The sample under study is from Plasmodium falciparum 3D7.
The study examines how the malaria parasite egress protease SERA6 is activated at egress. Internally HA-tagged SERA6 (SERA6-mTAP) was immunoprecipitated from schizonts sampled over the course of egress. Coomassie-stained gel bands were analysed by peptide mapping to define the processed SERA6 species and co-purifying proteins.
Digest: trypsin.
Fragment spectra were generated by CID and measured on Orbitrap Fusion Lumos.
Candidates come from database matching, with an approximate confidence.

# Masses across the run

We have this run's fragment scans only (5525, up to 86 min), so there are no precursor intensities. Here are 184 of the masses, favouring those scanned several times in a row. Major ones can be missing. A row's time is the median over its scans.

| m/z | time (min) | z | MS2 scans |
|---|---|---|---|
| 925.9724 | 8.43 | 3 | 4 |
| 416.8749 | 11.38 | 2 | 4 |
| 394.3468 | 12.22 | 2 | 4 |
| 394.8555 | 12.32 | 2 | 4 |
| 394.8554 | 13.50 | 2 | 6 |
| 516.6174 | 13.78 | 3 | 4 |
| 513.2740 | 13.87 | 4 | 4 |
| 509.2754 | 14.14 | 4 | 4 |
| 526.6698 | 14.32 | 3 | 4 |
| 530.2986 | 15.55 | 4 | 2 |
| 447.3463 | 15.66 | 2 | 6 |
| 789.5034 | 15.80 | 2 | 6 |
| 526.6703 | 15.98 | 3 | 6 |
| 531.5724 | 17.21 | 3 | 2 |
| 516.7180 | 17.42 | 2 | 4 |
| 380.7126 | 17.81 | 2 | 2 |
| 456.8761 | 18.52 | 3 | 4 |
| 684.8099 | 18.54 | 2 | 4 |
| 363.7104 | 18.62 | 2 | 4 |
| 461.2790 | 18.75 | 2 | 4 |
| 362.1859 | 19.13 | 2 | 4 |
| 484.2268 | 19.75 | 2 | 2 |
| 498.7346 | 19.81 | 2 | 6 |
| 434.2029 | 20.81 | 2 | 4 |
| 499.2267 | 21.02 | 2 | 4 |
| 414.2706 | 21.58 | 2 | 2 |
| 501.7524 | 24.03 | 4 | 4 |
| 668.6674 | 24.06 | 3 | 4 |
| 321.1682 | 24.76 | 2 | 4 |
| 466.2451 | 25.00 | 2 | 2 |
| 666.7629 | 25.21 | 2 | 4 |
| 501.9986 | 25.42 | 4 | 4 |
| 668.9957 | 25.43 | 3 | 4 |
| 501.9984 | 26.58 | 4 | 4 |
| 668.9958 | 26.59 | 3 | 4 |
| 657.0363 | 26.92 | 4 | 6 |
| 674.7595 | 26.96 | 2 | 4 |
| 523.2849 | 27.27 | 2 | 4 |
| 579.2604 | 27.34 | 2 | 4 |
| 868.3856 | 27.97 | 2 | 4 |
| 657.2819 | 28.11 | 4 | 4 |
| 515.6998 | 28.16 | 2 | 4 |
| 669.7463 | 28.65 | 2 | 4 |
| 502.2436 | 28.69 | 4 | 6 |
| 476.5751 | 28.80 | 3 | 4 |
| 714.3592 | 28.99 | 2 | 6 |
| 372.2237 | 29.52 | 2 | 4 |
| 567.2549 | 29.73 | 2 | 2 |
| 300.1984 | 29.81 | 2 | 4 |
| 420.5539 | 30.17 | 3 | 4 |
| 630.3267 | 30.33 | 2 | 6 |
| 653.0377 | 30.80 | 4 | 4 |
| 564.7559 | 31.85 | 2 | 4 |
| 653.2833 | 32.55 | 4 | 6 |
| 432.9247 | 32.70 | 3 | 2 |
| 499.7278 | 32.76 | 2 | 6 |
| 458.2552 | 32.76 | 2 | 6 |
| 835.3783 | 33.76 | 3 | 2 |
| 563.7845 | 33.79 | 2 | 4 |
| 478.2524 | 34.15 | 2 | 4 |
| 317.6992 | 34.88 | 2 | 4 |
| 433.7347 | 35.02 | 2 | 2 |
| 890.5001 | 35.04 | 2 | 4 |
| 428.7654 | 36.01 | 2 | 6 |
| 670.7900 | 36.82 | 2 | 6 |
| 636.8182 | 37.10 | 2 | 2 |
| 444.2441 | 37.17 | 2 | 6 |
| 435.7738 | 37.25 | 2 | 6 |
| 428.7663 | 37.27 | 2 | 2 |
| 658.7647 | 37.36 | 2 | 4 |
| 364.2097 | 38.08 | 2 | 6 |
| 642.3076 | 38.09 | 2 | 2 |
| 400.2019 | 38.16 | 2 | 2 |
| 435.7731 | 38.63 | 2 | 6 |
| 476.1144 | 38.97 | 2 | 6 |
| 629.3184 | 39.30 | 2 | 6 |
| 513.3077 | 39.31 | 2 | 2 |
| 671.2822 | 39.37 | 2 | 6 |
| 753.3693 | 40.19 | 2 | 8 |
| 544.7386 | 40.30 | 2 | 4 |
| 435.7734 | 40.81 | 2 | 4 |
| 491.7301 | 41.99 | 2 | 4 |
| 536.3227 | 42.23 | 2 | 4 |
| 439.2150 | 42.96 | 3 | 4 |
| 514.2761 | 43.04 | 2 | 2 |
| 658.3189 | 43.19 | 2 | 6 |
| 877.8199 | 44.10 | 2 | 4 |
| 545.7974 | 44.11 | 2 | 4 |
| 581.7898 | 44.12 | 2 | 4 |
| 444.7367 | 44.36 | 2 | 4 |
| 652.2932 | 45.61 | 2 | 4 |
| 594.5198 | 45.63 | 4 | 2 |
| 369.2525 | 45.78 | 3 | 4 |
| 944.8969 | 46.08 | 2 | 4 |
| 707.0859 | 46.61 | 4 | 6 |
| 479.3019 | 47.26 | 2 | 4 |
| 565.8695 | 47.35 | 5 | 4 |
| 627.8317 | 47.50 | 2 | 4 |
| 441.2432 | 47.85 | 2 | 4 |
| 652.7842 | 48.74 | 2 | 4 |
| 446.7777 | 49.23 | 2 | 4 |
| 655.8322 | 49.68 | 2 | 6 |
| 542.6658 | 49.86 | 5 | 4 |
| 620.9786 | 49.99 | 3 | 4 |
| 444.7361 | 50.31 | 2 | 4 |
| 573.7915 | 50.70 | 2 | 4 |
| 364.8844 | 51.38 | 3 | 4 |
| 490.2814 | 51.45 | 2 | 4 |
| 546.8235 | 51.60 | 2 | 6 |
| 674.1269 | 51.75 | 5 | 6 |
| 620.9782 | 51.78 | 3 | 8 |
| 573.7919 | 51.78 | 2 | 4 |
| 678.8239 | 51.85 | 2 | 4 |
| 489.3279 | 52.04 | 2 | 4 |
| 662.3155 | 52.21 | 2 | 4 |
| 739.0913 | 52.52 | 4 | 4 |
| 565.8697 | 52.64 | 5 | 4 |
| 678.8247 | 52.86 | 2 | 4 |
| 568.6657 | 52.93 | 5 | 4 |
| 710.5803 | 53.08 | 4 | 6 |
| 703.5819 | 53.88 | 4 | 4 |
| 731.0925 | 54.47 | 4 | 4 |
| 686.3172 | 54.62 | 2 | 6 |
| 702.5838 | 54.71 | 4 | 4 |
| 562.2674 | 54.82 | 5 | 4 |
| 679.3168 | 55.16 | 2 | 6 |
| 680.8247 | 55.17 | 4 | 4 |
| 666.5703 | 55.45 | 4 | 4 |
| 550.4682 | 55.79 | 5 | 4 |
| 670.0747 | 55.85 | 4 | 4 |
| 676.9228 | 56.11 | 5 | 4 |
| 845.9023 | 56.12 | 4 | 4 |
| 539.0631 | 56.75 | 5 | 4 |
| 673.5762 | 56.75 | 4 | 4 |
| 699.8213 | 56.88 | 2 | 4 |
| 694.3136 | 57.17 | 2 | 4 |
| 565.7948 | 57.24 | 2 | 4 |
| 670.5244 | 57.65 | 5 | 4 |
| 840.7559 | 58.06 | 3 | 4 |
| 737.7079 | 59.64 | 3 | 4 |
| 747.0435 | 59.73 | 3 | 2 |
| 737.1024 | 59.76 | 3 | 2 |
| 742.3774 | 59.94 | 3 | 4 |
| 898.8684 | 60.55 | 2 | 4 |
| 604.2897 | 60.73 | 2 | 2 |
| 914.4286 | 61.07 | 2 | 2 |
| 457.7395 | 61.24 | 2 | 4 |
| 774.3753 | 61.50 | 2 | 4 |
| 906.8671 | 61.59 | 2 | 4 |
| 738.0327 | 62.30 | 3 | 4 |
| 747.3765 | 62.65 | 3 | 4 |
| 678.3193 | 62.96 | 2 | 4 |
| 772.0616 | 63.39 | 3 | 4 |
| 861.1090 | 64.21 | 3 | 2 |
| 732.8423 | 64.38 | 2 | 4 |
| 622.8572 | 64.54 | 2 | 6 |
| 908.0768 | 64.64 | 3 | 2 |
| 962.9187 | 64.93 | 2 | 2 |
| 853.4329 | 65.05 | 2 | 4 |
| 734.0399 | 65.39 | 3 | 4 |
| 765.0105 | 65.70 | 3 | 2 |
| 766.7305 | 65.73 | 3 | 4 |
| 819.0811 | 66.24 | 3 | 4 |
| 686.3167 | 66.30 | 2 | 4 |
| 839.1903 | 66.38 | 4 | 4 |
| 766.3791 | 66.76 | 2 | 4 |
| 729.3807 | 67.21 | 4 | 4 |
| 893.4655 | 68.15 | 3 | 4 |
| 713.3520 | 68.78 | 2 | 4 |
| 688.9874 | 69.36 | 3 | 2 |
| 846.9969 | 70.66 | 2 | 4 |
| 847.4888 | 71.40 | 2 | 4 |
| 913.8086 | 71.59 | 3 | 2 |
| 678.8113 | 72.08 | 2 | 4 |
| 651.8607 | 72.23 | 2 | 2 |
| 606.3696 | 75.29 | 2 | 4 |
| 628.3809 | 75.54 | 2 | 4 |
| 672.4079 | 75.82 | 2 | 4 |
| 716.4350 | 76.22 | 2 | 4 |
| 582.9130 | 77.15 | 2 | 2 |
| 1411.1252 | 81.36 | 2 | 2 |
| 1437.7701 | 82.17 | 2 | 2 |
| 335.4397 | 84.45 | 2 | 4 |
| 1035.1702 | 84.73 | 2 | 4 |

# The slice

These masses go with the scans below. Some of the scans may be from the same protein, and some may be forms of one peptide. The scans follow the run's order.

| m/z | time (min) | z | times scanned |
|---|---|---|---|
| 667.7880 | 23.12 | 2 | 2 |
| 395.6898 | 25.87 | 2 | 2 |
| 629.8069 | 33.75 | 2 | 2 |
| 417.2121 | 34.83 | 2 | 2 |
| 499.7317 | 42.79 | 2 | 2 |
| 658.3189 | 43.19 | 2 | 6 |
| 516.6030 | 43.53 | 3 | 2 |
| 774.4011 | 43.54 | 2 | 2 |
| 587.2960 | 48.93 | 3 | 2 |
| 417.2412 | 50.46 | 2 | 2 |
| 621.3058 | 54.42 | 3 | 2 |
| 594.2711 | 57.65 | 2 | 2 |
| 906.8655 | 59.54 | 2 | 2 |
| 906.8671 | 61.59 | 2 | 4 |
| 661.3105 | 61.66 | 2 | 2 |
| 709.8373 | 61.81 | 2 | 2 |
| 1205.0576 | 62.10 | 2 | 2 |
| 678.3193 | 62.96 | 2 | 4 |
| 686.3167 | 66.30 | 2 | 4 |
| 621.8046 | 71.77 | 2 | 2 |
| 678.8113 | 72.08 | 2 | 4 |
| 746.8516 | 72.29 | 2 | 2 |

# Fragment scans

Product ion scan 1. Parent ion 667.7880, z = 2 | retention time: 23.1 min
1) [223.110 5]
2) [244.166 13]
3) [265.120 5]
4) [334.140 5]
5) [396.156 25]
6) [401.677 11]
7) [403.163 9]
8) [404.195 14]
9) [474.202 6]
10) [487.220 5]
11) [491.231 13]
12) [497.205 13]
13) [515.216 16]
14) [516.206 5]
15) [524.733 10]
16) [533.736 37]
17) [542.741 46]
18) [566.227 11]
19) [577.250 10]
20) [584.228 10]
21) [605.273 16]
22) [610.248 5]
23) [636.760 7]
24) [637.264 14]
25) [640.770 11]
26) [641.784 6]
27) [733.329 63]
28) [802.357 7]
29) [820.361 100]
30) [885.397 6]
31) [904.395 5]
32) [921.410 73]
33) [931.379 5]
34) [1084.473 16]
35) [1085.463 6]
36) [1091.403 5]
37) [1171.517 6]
Peak assignments:
  223.11 a2
  244.17 y2
  265.12 internal-YT
  396.16 b3-H2O
  401.68 y8-H2O++
  404.20 y3
  474.20 y4-NH3
  487.22 a4
  491.23 y4
  497.21 b4-H2O
  515.22 b4
  533.74 y10-H2O++
  542.74 y10++
  577.25 y11-H2O++
  605.27 y5
  733.33 y7
  802.36 y8-H2O
  820.36 y8
  921.41 y9
  931.38 b9
  1084.47 y10
  1091.40 b10
Proposed sequence: YSYTSAGNSC[Carbamidomethyl]PK
P(correct): 0.98
From: Serine-repeat antigen protein 6 (SERA6, Q9TY96)

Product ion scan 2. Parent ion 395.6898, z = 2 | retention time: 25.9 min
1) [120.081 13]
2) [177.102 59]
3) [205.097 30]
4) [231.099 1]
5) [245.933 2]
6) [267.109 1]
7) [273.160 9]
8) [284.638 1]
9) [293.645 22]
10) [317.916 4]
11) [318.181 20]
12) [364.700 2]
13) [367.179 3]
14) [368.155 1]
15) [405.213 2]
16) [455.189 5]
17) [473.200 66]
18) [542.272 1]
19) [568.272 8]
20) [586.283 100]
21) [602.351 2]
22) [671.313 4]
Peak assignments:
  120.08 imm F
  177.10 a2
  205.10 b2
  231.10 y2-H2O
  267.11 internal-HE
  284.64 y5-H2O++
  293.65 y5++
  318.18 b3
  367.18 y6++
  368.16 y3-H2O
  405.21 b4
  455.19 y4-H2O
  473.20 y4
  542.27 b5
  568.27 y5-H2O
  586.28 y5
  671.31 b6
Proposed sequence: GFISHET
P(correct): 0.99
From: Serine-repeat antigen protein 6 (SERA6, Q9TY96)

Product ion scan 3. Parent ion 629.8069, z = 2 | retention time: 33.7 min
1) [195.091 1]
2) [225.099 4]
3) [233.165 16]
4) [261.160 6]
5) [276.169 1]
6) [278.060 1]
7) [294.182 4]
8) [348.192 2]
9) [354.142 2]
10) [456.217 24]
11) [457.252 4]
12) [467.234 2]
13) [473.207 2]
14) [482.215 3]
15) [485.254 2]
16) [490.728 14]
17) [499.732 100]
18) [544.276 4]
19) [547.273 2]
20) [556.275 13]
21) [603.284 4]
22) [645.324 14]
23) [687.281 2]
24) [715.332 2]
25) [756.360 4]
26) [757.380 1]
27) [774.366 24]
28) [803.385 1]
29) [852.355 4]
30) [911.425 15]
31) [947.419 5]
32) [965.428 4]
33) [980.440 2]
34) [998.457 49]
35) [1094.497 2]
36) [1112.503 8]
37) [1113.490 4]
Peak assignments:
  225.10 internal-SH
  233.17 a2
  261.16 b2
  276.17 y2-H2O
  294.18 y2
  348.19 b3
  354.14 internal-SHE
  456.22 y7++
  485.25 b4
  490.73 y8-H2O++
  499.73 y8++
  544.28 y4
  547.27 y9-H2O++
  556.28 y9++
  645.32 y5
  756.36 y6-H2O
  774.37 y6
  911.43 y7
  947.42 b8-H2O
  965.43 b8
  980.44 y8-H2O
  998.46 y8
  1094.50 b9-H2O
  1112.50 b9
Proposed sequence: FISHETSYFK
P(correct): 0.99
From: Serine-repeat antigen protein 6 (SERA6, Q9TY96)

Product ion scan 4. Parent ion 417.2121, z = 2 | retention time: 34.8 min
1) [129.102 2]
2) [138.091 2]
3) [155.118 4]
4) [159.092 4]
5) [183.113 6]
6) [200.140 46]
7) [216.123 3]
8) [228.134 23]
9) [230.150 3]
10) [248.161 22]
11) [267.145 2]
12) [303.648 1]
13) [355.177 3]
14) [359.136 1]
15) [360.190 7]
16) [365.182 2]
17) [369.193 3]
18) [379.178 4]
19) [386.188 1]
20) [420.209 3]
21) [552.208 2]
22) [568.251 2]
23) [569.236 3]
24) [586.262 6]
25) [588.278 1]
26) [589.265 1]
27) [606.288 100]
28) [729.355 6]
Peak assignments:
  129.10 y1-H2O
  159.09 imm W
  200.14 a2
  228.13 b2
  230.15 y2-H2O
  248.16 y2
  303.65 y5++
  359.14 internal-WGD
  360.19 y6++
  420.21 y4
  568.25 b5-H2O
  569.24 b5-NH3
  586.26 b5
  588.28 y5-H2O
  589.27 y5-NH3
  606.29 y5
Proposed sequence: NLWGDTK
P(correct): 0.95
From: Serine-repeat antigen protein 6 (SERA6, Q9TY96)

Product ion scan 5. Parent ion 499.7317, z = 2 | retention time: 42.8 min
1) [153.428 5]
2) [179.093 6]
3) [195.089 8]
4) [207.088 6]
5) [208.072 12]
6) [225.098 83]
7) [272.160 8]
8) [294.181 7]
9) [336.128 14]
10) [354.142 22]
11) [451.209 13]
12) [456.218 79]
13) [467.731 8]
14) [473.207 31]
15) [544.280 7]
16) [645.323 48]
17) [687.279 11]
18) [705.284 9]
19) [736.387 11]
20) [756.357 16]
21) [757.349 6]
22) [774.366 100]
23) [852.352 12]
Against scan 3, this peptide measures about 260.15 Da lighter. Shared peaks include that scan's y2, y4, y5, y6 and y7++. Moved by the same mass: scan 3's b4 to 225.10 (b2 here), b8 to 705.28 (b6 here), b9 to 852.35 (b7 here).
Peak assignments:
  207.09 b2-H2O
  225.10 b2
  294.18 y2
  336.13 b3-H2O
  354.14 b3
  456.22 y7++
  544.28 y4
  645.32 y5
  687.28 b6-H2O
  705.28 b6
  756.36 y6-H2O
  774.37 y6
  852.35 b7
Proposed sequence: SHETSYFK
P(correct): 0.99
From: Serine-repeat antigen protein 6 (SERA6, Q9TY96)

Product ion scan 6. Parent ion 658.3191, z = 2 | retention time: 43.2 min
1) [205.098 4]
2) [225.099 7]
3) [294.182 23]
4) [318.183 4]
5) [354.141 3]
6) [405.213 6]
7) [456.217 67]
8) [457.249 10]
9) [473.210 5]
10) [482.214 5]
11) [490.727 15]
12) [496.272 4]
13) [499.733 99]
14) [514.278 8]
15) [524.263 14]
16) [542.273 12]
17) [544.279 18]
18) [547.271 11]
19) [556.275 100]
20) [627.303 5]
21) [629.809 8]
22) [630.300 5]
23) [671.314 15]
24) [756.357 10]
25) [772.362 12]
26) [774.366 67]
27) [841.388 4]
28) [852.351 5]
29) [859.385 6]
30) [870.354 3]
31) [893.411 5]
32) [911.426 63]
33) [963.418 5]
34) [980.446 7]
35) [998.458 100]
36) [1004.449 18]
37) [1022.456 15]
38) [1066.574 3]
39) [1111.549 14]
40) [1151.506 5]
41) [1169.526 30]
Relative to scan 3, the neutral mass is about 57.02 Da heavier. The peaks in common include scan 3's y2, y4, y6, y7, y7++, y8, y8++ and y9++. Shifted by that mass: scan 3's b2 to 318.18 (b3 here), b3 to 405.21 (b4 here), b4 to 542.27 (b5 here), b8 to 1022.46 (b9 here), b9 to 1169.53 (b10 here).
Peak assignments:
  205.10 b2
  225.10 internal-SH
  294.18 y2
  318.18 b3
  354.14 internal-SHE
  405.21 b4
  456.22 y7++
  457.25 y3
  490.73 y8-H2O++
  499.73 y8++
  514.28 a5
  524.26 b5-H2O
  542.27 b5
  544.28 y4
  547.27 y9-H2O++
  556.28 y9++
  629.81 y10++
  671.31 b6
  756.36 y6-H2O
  772.36 b7
  774.37 y6
  841.39 b8-H2O
  893.41 y7-H2O
  911.43 y7
  980.45 y8-H2O
  998.46 y8
  1004.45 b9-H2O
  1022.46 b9
  1111.55 y9
  1151.51 b10-H2O
  1169.53 b10
Proposed sequence: GFISHETSYFK
P(correct): 0.99
From: Serine-repeat antigen protein 6 (SERA6, Q9TY96)

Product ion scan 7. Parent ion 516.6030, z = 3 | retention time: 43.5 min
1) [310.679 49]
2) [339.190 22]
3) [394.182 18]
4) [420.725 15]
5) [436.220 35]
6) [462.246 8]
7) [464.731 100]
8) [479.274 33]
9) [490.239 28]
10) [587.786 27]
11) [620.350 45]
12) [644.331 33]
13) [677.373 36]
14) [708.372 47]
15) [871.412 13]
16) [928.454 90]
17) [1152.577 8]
Peak assignments:
  310.68 b6++
  339.19 b7++
  394.18 b4
  420.73 b8++
  436.22 y7++
  464.73 y8++
  490.24 b5-NH3
  587.79 b11++
  620.35 b6
  644.33 b12++
  677.37 b7
  708.37 y6
  928.45 y8
Proposed sequence: HAANIIGYGNYINK
P(correct): 0.90
From: Serine-repeat antigen protein 6 (SERA6, Q9TY96)

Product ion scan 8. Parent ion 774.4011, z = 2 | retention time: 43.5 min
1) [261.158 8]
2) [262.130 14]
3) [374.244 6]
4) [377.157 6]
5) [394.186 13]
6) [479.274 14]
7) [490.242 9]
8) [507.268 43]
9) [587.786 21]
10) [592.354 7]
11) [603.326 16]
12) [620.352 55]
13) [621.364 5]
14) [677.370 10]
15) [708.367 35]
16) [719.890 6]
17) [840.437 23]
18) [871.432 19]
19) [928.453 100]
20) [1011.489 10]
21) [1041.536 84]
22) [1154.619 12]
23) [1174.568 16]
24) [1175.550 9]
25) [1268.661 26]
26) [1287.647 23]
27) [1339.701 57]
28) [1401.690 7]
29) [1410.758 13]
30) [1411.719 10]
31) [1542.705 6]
Same neutral mass as scan 7, in a different charge state and at about the same time. Shared peaks include scan 7's b4, b6, b7, b11++, y6 and y8.
Peak assignments:
  261.16 y2
  262.13 b3-H2O
  374.24 y3
  377.16 b4-NH3
  394.19 b4
  479.27 a5
  490.24 b5-NH3
  507.27 b5
  587.79 b11++
  592.35 a6
  603.33 b6-NH3
  620.35 b6
  677.37 b7
  708.37 y6
  840.44 b8
  871.43 y7
  928.45 y8
  1041.54 y9
  1154.62 y10
  1174.57 b11
  1268.66 y11
  1287.65 b12
  1339.70 y12
  1401.69 b13
Proposed sequence: HAANIIGYGNYINK
P(correct): 0.99
From: Serine-repeat antigen protein 6 (SERA6, Q9TY96)

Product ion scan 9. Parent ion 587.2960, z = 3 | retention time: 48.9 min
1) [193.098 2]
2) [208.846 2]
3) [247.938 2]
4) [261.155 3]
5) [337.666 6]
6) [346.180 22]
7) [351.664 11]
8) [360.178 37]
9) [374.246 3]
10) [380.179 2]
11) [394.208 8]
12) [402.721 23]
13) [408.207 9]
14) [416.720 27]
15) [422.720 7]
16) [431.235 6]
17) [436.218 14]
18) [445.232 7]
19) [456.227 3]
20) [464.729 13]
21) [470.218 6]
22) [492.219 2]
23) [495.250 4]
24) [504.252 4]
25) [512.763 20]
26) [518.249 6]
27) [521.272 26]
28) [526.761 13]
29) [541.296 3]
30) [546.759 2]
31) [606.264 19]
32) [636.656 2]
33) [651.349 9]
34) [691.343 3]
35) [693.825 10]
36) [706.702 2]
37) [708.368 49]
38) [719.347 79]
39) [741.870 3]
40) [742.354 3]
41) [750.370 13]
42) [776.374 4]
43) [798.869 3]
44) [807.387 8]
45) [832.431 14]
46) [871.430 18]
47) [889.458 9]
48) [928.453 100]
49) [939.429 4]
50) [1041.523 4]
Against scan 8, the neutral mass is about 212.08 Da heavier. Shared peaks include scan 8's y2, y6, y7 and y8. Moved by the same mass, divided by the ion's charge: that scan's b4 to 606.26 (b6 here), b5 to 719.35 (b7 here), b6 to 832.43 (b8 here), b7 to 889.46 (b9 here), b11++ to 693.83 (b13++ here).
Peak assignments:
  261.16 y2
  351.66 b7-NH3++
  360.18 b7++
  408.21 b8-NH3++
  416.72 b8++
  436.22 y7++
  445.23 b9++
  464.73 y8++
  492.22 b5
  512.76 y9-NH3++
  518.25 b10-NH3++
  521.27 y9++
  526.76 b10++
  546.76 b11-NH3++
  606.26 b6
  651.35 y5
  691.34 y6-NH3
  693.83 b13++
  708.37 y6
  719.35 b7
  750.37 b14++
  798.87 b15-NH3++
  807.39 b15++
  832.43 b8
  871.43 y7
  889.46 b9
  928.45 y8
Proposed sequence: PDHAANIIGYGNYINK
P(correct): 0.99
From: Serine-repeat antigen protein 6 (SERA6, Q9TY96)

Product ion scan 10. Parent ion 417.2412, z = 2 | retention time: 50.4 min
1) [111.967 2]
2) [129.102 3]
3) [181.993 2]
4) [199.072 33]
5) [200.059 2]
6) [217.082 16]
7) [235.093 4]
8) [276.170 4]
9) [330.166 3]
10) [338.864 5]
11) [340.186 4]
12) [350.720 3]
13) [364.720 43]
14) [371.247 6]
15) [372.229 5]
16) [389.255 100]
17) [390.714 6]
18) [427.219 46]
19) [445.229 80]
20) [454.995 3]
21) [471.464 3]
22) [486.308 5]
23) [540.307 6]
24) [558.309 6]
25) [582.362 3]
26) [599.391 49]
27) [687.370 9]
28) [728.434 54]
Peak assignments:
  217.08 y2-H2O
  235.09 y2
  276.17 b2
  330.17 y3-H2O
  340.19 internal-PLE
  364.72 b6++
  371.25 b3-H2O
  372.23 b3-NH3
  389.26 b3
  427.22 y4-H2O
  445.23 y4
  486.31 b4
  540.31 y5-H2O
  558.31 y5
  582.36 b5-NH3
  599.39 b5
  687.37 y6-H2O
  728.43 b6
Proposed sequence: KFLPLES
P(correct): 0.98
From: Serine-repeat antigen protein 6 (SERA6, Q9TY96)

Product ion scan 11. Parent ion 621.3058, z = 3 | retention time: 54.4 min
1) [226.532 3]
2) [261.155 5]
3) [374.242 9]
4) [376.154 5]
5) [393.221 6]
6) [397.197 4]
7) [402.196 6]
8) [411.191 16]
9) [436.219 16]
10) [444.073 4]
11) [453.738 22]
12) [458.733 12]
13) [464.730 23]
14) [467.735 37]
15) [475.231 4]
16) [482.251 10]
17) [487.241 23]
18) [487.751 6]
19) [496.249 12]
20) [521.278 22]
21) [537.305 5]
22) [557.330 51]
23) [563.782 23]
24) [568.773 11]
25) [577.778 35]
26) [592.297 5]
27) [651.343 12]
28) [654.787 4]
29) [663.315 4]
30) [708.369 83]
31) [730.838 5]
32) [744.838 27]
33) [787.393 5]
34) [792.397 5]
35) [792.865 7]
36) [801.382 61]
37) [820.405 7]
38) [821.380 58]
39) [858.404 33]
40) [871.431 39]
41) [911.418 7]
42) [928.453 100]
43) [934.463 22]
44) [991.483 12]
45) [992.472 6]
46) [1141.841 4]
Against scan 9, the neutral mass is about 102.03 Da heavier. The peaks in common include scan 9's y2, y5, y6, y7, y7++, y8, y8++ and y9++. Shifted by that mass, divided by the ion's charge: scan 9's b7 to 821.38 (b8 here), b7++ to 411.19 (b8++ here), b8 to 934.46 (b9 here), b8++ to 467.74 (b9++ here), b9 to 991.48 (b10 here).
Peak assignments:
  261.16 y2
  374.24 y3
  411.19 b8++
  436.22 y7++
  458.73 b9-H2O++
  464.73 y8++
  467.74 b9++
  487.24 b10-H2O++
  496.25 b10++
  521.28 y9++
  537.31 y4
  568.77 b11-H2O++
  577.78 b11++
  651.34 y5
  663.32 b13++
  708.37 y6
  744.84 b14++
  792.87 b15-NH3++
  801.38 b15++
  821.38 b8
  858.40 b16++
  871.43 y7
  911.42 y8-NH3
  928.45 y8
  934.46 b9
  991.48 b10
Proposed sequence: TPDHAAN[Deamidated]IIGYGNYINK
P(correct): 0.85
From: Serine-repeat antigen protein 6 (SERA6, Q9TY96)

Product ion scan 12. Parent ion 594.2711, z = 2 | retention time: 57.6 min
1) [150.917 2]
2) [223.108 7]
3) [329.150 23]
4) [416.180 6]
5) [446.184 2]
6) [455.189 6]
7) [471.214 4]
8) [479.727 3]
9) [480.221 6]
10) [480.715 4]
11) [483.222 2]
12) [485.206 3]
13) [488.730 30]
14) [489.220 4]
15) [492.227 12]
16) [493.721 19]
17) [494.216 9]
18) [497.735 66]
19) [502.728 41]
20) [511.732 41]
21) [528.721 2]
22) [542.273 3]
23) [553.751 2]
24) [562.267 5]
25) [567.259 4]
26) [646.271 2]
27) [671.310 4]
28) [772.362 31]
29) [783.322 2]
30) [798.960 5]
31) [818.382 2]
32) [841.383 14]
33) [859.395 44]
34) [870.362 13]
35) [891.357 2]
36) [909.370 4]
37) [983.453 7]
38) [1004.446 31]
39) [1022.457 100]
Compared with scan 6, this peptide measures about 128.10 Da lighter. Recurring here: that scan's b5, b6, b7 and b9. Moved by the same mass: that scan's y3 to 329.15 (y2 here), y4 to 416.18 (y3 here), y6 to 646.27 (y5 here), y8 to 870.36 (y7 here), y9 to 983.45 (y8 here).
Peak assignments:
  329.15 y2
  416.18 y3
  455.19 internal-SHET
  483.22 y8-H2O++
  492.23 y8++
  502.73 b9-H2O++
  511.73 b9++
  542.27 b5
  646.27 y5
  671.31 b6
  772.36 b7
  841.38 b8-H2O
  859.40 b8
  870.36 y7
  983.45 y8
  1004.45 b9-H2O
  1022.46 b9
Proposed sequence: GFISHETSYF
P(correct): 0.99
From: Serine-repeat antigen protein 6 (SERA6, Q9TY96)

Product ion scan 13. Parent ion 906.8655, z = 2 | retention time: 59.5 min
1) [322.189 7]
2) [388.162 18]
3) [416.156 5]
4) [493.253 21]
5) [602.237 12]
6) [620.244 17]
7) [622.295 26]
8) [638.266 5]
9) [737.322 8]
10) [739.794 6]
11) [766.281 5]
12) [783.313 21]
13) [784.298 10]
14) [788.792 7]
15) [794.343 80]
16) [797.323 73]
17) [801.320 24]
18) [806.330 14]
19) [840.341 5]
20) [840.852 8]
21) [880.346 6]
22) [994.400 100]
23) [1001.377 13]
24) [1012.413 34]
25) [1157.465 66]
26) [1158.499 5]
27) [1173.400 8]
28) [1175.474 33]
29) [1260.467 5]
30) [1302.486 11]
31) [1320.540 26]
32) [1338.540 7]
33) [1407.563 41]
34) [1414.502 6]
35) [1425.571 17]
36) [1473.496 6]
Peak assignments:
  322.19 y2
  388.16 b3
  493.25 y4
  620.24 b5-H2O
  622.30 y5
  737.32 y6
  783.31 b6-H2O
  784.30 b6-NH3
  794.34 y7
  797.32 y12-H2O++
  801.32 b6
  806.33 y12++
  994.40 y8-H2O
  1001.38 b7-H2O
  1012.41 y8
  1157.47 y9-H2O
  1175.47 y9
  1320.54 y10-H2O
  1338.54 y10
  1407.56 y11-H2O
  1425.57 y11
Proposed sequence: NSWSYYW[Dioxidation]GDEGNFR
P(correct): 0.90
From: Serine-repeat antigen protein 6 (SERA6, Q9TY96)

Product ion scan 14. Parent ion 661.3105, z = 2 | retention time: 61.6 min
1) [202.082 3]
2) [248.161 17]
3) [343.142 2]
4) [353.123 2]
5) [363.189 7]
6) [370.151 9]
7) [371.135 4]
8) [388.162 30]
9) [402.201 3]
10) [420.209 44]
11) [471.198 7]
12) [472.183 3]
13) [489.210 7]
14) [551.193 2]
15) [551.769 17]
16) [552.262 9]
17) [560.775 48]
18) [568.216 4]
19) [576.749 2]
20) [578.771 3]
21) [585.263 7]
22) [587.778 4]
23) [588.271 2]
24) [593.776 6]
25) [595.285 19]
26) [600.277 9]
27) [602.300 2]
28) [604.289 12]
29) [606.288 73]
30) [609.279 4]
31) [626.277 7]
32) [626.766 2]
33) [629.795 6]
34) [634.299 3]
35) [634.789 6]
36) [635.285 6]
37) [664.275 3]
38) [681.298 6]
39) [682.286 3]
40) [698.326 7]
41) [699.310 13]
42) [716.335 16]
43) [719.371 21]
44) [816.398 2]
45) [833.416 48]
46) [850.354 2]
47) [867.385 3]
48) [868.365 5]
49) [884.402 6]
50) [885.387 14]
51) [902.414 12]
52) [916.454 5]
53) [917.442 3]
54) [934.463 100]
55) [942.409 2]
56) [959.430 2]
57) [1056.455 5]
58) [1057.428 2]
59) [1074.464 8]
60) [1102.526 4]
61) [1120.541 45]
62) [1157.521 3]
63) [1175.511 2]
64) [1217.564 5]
Relative to scan 4, this peptide measures about 488.20 Da heavier. Recurring here: scan 4's y2, y4 and y5. Moved by the same mass, divided by the ion's charge: that scan's b2 to 716.34 (b6 here), b5 to 1074.46 (b9 here), y6++ to 604.29 (y10++ here).
Peak assignments:
  202.08 b2
  248.16 y2
  363.19 y3
  370.15 b3-H2O
  371.14 b3-NH3
  388.16 b3
  402.20 y4-H2O
  420.21 y4
  471.20 b4-H2O
  472.18 b4-NH3
  489.21 b4
  551.77 y9-H2O++
  552.26 y9-NH3++
  560.78 y9++
  588.27 y5-H2O
  595.29 y10-H2O++
  604.29 y10++
  606.29 y5
  698.33 b6-H2O
  699.31 b6-NH3
  716.34 b6
  719.37 y6
  833.42 y7
  884.40 b7-H2O
  885.39 b7-NH3
  902.41 b7
  916.45 y8-H2O
  917.44 y8-NH3
  934.46 y8
  942.41 b8-NH3
  959.43 b8
  1056.46 b9-H2O
  1057.43 b9-NH3
  1074.46 b9
  1102.53 y9-H2O
  1120.54 y9
  1175.51 b10
Proposed sequence: NSWTNLWGDTK
P(correct): 0.99
From: Serine-repeat antigen protein 6 (SERA6, Q9TY96)

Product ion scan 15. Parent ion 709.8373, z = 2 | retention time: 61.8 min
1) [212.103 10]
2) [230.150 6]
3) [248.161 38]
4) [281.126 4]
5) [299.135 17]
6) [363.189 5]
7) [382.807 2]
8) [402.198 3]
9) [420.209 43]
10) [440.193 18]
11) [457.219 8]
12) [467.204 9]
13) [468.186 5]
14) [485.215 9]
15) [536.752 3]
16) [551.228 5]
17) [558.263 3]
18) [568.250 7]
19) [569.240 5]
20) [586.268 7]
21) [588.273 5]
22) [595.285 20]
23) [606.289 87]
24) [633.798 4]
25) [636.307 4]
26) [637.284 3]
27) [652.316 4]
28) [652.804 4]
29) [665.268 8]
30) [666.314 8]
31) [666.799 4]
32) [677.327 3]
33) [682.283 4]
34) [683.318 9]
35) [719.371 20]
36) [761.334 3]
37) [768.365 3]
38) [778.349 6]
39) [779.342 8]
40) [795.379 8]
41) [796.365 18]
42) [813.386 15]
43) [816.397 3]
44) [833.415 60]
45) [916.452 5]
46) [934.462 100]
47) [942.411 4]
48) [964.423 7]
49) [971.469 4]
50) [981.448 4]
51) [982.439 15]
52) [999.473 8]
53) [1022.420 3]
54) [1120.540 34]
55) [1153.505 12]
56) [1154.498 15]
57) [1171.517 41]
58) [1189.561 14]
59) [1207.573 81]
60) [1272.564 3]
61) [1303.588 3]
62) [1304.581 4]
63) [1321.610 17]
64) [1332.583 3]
Compared with scan 14, the neutral mass is about 97.05 Da heavier. The peaks in common include scan 14's y2, y3, y4, y5, y6, y7, y8 and y9. Moved by the same mass: scan 14's b2 to 299.14 (b3 here), b3 to 485.22 (b4 here), b4 to 586.27 (b5 here), b6 to 813.39 (b7 here), b7 to 999.47 (b8 here).
Peak assignments:
  212.10 b2
  230.15 y2-H2O
  248.16 y2
  281.13 b3-H2O
  299.14 b3
  363.19 y3
  402.20 y4-H2O
  420.21 y4
  457.22 a4
  467.20 b4-H2O
  468.19 b4-NH3
  485.22 b4
  558.26 a5
  568.25 b5-H2O
  569.24 b5-NH3
  586.27 b5
  588.27 y5-H2O
  595.29 y10-H2O++
  606.29 y5
  652.80 y11-NH3++
  719.37 y6
  795.38 b7-H2O
  796.37 b7-NH3
  813.39 b7
  816.40 y7-NH3
  833.42 y7
  916.45 y8-H2O
  934.46 y8
  971.47 a8
  981.45 b8-H2O
  982.44 b8-NH3
  999.47 b8
  1120.54 y9
  1153.51 b10-H2O
  1154.50 b10-NH3
  1171.52 b10
  1189.56 y10-H2O
  1207.57 y10
  1272.56 b11
  1304.58 y11-NH3
  1321.61 y11
Proposed sequence: PNSWTNLWGDTK
P(correct): 0.99
From: Serine-repeat antigen protein 6 (SERA6, Q9TY96)

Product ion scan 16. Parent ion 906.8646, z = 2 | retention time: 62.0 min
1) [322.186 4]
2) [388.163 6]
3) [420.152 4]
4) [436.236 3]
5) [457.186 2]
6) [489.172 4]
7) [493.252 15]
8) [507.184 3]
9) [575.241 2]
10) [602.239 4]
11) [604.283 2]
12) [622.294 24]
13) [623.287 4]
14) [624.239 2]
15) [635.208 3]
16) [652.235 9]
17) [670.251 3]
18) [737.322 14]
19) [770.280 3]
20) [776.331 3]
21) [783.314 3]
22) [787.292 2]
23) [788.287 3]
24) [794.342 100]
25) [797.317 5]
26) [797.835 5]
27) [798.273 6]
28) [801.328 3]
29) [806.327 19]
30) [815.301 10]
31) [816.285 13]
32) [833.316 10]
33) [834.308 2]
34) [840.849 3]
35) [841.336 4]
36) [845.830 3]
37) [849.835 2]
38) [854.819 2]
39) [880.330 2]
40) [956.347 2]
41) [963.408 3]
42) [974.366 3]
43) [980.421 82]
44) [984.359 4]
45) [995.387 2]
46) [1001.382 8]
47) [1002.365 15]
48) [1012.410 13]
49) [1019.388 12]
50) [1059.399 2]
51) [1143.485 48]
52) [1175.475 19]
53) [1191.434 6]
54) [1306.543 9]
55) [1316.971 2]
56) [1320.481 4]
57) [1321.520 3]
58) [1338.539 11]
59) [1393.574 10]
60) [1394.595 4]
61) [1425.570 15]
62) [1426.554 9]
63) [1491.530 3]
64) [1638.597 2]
Same precursor as scan 13, but 3 min later. A modification may sit on another residue here, which would move the fragments between the two sites. Recurring here: scan 13's y2, y4, y5, y6, y7 and y12++.
Peak assignments:
  322.19 y2
  420.15 b3
  436.24 y3
  489.17 b4-H2O
  493.25 y4
  507.18 b4
  604.28 y5-H2O
  622.29 y5
  652.24 b5-H2O
  670.25 b5
  737.32 y6
  776.33 y7-H2O
  794.34 y7
  797.32 y12-H2O++
  806.33 y12++
  815.30 b6-H2O
  816.29 b6-NH3
  833.32 b6
  840.85 y13-H2O++
  841.34 y13-NH3++
  849.84 y13++
  963.41 y8-NH3
  980.42 y8
  1001.38 b7-H2O
  1002.37 b7-NH3
  1019.39 b7
  1059.40 b8-NH3
  1143.49 y9
  1191.43 b9
  1306.54 y10
  1320.48 b10
  1393.57 y11
  1491.53 b12
  1638.60 b13
Proposed sequence: NSW[Dioxidation]SYYWGDEGNFR
P(correct): 0.80
From: Serine-repeat antigen protein 6 (SERA6, Q9TY96), if the peptide is right

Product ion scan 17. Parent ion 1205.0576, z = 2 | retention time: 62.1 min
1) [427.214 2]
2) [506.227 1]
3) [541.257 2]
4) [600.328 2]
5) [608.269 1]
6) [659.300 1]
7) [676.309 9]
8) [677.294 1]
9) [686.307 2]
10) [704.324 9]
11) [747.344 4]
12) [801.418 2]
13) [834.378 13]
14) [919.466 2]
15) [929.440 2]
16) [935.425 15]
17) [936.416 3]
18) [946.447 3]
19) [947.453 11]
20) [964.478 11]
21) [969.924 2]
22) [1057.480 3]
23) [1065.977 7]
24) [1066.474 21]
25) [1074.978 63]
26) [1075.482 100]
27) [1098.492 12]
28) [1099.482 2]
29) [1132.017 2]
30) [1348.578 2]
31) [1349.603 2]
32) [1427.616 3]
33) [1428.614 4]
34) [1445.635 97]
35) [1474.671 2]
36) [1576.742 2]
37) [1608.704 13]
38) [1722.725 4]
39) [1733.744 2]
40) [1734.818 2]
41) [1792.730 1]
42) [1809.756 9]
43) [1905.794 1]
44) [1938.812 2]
Peak assignments:
  600.33 b5
  676.31 y6
  704.32 internal-PLESNY
  747.34 y7
  801.42 b7
  834.38 y8
  935.43 y9
  947.45 b8-NH3
  964.48 b8
  969.92 y17++
  1065.98 y19-H2O++
  1066.47 y19-NH3++
  1074.98 y19++
  1075.48 y19++ M+1
  1098.49 y10
  1348.58 y12
  1427.62 y13-H2O
  1428.61 y13-NH3
  1445.64 y13
  1474.67 b12
  1608.70 y14
  1722.73 y15
  1792.73 y16-NH3
  1809.76 y16
  1938.81 y17
Proposed sequence: FLPLESNYPYSYTSAGNSC[Propionamide]PK
P(correct): 0.70
From: Serine-repeat antigen protein 6 (SERA6, Q9TY96), if the peptide is right

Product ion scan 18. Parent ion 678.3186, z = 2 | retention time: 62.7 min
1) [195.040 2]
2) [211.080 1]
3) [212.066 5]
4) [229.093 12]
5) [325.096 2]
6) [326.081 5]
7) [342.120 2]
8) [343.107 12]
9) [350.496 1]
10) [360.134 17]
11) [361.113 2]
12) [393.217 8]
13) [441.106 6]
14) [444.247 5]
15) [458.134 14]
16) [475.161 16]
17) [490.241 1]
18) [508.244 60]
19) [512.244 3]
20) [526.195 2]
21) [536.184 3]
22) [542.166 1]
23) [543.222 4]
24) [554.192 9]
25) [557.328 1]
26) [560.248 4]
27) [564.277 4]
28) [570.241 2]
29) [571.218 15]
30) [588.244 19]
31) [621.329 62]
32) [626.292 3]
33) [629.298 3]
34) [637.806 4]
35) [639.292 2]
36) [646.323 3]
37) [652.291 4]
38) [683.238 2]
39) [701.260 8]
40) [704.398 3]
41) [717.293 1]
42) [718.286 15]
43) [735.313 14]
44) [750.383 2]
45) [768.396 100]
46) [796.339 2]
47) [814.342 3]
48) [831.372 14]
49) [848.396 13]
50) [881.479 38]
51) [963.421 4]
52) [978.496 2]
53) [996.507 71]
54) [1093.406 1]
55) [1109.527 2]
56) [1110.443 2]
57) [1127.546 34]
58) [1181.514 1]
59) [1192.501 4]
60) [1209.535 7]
Peak assignments:
  211.08 b2-H2O
  212.07 b2-NH3
  229.09 b2
  342.12 b3-H2O
  343.11 b3-NH3
  360.13 b3
  393.22 y3
  444.25 y4-CH4SO
  458.13 b4-NH3
  475.16 b4
  508.24 y4
  557.33 y5-CH4SO
  560.25 a5
  564.28 y9++
  571.22 b5-NH3
  588.24 b5
  621.33 y5
  646.32 precursor-CH4SO++
  704.40 y6-CH4SO
  718.29 b6-NH3
  735.31 b6
  750.38 y6-H2O
  768.40 y6
  831.37 b7-NH3
  848.40 b7
  881.48 y7
  963.42 b8
  978.50 y8-H2O
  996.51 y8
  1109.53 y9-H2O
  1127.55 y9
  1192.50 b10-NH3
  1209.54 b10
Proposed sequence: NNMDLFIDM[Oxidation]VK
P(correct): 0.99
From: Serine-repeat antigen protein 6 (SERA6, Q9TY96)

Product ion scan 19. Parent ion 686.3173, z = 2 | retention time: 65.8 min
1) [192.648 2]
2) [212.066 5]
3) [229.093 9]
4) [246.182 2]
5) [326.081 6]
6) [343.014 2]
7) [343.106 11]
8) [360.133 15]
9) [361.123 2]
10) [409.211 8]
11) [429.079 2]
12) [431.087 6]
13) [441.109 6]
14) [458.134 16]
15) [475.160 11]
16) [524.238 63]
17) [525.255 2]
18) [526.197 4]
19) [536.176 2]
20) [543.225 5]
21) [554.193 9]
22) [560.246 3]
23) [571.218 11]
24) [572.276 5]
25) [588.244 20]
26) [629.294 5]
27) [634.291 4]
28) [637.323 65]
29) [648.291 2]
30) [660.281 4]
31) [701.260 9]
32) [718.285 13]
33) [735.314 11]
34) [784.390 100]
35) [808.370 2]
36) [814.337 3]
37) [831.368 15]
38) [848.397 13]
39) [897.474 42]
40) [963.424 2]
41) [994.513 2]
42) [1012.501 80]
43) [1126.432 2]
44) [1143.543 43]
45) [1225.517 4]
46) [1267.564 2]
Against scan 18, the neutral mass is about 16.00 Da heavier. Shared peaks include that scan's b2, b3, b4, b5, b6, b7 and b8. Shifted by that mass: scan 18's b10 to 1225.52, y3 to 409.21, y4 to 524.24, y5 to 637.32, y6 to 784.39.
Peak assignments:
  212.07 b2-NH3
  229.09 b2
  246.18 y2
  343.11 b3-NH3
  360.13 b3
  409.21 y3
  458.13 b4-NH3
  475.16 b4
  524.24 y4
  560.25 a5
  571.22 b5-NH3
  572.28 y9++
  588.24 b5
  629.29 y10++
  637.32 y5
  718.29 b6-NH3
  735.31 b6
  784.39 y6
  831.37 b7-NH3
  848.40 b7
  897.47 y7
  963.42 b8
  1012.50 y8
  1143.54 y9
  1225.52 b10
Proposed sequence: NNMDLFIDM[Dioxidation]VK
P(correct): 0.90
From: Serine-repeat antigen protein 6 (SERA6, Q9TY96)

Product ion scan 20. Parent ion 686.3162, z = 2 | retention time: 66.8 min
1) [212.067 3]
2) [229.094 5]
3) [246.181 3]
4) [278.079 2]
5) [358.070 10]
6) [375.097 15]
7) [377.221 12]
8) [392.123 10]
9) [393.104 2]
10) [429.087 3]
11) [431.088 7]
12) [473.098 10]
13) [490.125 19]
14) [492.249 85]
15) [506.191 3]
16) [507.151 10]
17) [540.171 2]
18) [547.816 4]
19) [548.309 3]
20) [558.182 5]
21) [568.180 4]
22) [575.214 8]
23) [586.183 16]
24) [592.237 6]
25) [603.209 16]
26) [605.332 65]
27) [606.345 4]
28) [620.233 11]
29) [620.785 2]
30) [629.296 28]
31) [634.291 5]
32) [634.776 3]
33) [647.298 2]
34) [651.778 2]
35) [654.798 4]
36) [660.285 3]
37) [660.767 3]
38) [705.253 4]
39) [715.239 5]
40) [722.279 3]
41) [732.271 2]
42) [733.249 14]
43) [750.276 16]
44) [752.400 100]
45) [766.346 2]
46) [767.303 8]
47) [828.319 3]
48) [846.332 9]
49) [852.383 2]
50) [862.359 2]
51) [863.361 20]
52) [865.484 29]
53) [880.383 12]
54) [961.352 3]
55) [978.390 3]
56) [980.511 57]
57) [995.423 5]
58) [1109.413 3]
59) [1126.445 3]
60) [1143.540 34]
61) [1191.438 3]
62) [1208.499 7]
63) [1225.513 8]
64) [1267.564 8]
The same precursor as scan 19. A modification may sit on another residue here, which would move the fragments between the two sites. The peaks in common include that scan's b2, b10, y2, y9 and y10++.
Peak assignments:
  212.07 b2-NH3
  229.09 b2
  246.18 y2
  278.08 internal-NM[Dioxidation]
  375.10 b3-NH3
  377.22 y3
  392.12 b3
  490.13 b4-NH3
  492.25 y4
  506.19 internal-NM[Dioxidation]DL
  507.15 b4
  592.24 a5
  603.21 b5-NH3
  605.33 y5
  620.23 b5
  620.79 y10-NH3++
  629.30 y10++
  750.28 b6-NH3
  752.40 y6
  767.30 b6
  863.36 b7-NH3
  865.48 y7
  880.38 b7
  978.39 b8-NH3
  980.51 y8
  1126.45 b9
  1143.54 y9
  1208.50 b10-NH3
  1225.51 b10
Proposed sequence: NNM[Dioxidation]DLFIDMVK
P(correct): 0.90
From: Serine-repeat antigen protein 6 (SERA6, Q9TY96)

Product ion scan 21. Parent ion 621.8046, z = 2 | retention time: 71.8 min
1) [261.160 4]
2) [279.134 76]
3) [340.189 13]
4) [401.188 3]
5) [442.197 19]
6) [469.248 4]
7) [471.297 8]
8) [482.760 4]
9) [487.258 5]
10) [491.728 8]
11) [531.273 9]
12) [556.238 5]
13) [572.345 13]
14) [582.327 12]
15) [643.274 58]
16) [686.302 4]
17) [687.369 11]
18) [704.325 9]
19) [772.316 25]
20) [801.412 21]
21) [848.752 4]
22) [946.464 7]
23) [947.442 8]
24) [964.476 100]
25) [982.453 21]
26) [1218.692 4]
Peak assignments:
  261.16 b2
  279.13 y2
  340.19 internal-PLE
  442.20 y3
  471.30 b4
  556.24 y4
  582.33 b5-H2O
  643.27 y5
  687.37 b6
  704.33 internal-PLESNY
  772.32 y6
  801.41 b7
  946.46 b8-H2O
  947.44 b8-NH3
  964.48 b8
  982.45 y8
Proposed sequence: FLPLESNYPY
P(correct): 0.99
From: Serine-repeat antigen protein 6 (SERA6, Q9TY96)

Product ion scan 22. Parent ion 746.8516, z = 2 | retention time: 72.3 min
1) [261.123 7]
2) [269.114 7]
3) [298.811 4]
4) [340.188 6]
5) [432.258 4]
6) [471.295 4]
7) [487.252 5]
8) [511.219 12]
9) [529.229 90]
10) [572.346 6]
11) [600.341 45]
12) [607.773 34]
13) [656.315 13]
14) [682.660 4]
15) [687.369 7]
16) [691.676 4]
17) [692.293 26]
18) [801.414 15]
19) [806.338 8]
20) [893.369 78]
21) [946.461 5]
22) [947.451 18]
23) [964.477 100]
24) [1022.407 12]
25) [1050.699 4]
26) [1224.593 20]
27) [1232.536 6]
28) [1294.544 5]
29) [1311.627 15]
Compared with scan 21, the neutral mass is about 250.09 Da heavier. Shared peaks include scan 21's b4, b6, b7 and b8. Moved by the same mass: scan 21's y2 to 529.23 (y4 here), y3 to 692.29 (y5 here), y4 to 806.34 (y6 here), y5 to 893.37 (y7 here), y6 to 1022.41 (y8 here).
Peak assignments:
  261.12 internal-YP
  269.11 y2
  340.19 internal-PLE
  471.30 b4
  511.22 y4-H2O
  529.23 y4
  572.35 a5
  600.34 b5
  687.37 b6
  692.29 y5
  801.41 b7
  806.34 y6
  893.37 y7
  946.46 b8-H2O
  947.45 b8-NH3
  964.48 b8
  1022.41 y8
  1224.59 b10
  1232.54 y10
  1311.63 b11
Proposed sequence: FLPLESNYPYSY
P(correct): 0.99
From: Serine-repeat antigen protein 6 (SERA6, Q9TY96)

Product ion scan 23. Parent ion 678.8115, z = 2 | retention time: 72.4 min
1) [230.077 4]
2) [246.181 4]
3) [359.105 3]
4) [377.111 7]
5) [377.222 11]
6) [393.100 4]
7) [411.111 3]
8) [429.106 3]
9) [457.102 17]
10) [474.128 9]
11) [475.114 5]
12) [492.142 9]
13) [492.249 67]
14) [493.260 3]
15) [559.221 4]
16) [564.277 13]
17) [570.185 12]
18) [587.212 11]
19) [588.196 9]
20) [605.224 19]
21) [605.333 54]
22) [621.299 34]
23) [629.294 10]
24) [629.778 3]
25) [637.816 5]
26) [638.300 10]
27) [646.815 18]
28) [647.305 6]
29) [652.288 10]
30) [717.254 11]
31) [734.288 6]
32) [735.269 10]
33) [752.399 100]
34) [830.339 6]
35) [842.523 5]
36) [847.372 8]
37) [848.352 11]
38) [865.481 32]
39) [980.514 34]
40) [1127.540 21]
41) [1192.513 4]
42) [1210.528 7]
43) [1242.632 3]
Relative to scan 18, the neutral mass is about 0.99 Da heavier. The peaks in common include scan 18's y9 and y9++. Moved by the same mass: scan 18's b2 to 230.08, b10 to 1210.53.
Peak assignments:
  230.08 b2
  246.18 y2
  359.11 b3-H2O
  377.11 b3
  377.22 y3
  474.13 b4-H2O
  475.11 b4-NH3
  492.14 b4
  492.25 y4
  564.28 y9++
  587.21 b5-H2O
  588.20 b5-NH3
  605.22 b5
  605.33 y5
  621.30 y10++
  646.82 precursor-CH4SO++
  734.29 b6-H2O
  735.27 b6-NH3
  752.40 y6
  847.37 b7-H2O
  848.35 b7-NH3
  865.48 y7
  980.51 y8
  1127.54 y9
  1192.51 b10-H2O
  1210.53 b10
Proposed sequence: N[Deamidated]NM[Oxidation]DLFIDMVK
P(correct): 0.85
Next best: NN[Deamidated]M[Oxidation]DLFIDMVK, 0.10
From: Serine-repeat antigen protein 6 (SERA6, Q9TY96)

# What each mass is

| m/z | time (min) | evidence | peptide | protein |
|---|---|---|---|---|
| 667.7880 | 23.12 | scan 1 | YSYTSAGNSC[Carbamidomethyl]PK | SERA6 |
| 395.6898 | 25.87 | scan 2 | GFISHET | SERA6 |
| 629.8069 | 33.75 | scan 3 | FISHETSYFK | SERA6 |
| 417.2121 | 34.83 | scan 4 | NLWGDTK | SERA6 |
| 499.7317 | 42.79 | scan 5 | SHETSYFK | SERA6 |
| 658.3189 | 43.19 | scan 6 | GFISHETSYFK | SERA6 |
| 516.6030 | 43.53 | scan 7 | HAANIIGYGNYINK | SERA6 |
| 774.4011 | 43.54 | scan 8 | HAANIIGYGNYINK | SERA6 |
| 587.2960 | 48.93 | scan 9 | PDHAANIIGYGNYINK | SERA6 |
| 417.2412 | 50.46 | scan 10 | KFLPLES | SERA6 |
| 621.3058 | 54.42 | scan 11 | TPDHAAN[Deamidated]IIGYGNYINK | SERA6 |
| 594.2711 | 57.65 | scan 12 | GFISHETSYF | SERA6 |
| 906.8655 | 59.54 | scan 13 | NSWSYYW[Dioxidation]GDEGNFR | SERA6 |
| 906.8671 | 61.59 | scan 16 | NSW[Dioxidation]SYYWGDEGNFR (uncertain) | SERA6, if the peptide is right |
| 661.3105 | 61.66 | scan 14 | NSWTNLWGDTK | SERA6 |
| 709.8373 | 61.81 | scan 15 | PNSWTNLWGDTK | SERA6 |
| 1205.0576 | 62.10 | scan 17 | FLPLESNYPYSYTSAGNSC[Propionamide]PK (uncertain) | SERA6, if the peptide is right |
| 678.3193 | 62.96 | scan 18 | NNMDLFIDM[Oxidation]VK | SERA6 |
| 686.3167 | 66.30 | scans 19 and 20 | NNM[Dioxidation]DLFIDMVK | SERA6 |
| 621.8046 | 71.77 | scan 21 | FLPLESNYPY | SERA6 |
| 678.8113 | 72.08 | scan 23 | N[Deamidated]NM[Oxidation]DLFIDMVK (site uncertain) | SERA6 |
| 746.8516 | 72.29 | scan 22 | FLPLESNYPYSY | SERA6 |

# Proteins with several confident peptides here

- Scans 1, 2, 3, 4, 5, 6, 7, 8, 9, 10, 11, 12, 13, 14, 15, 18, 19, 20, 21, 22 and 23: 17 peptides of Serine-repeat antigen protein 6 (SERA6, Q9TY96). These scans cover residues 701-722, 724-735, 750-771, 807-823 and 835-848 of its 1031 residues. Scans 16 and 17 may belong here too.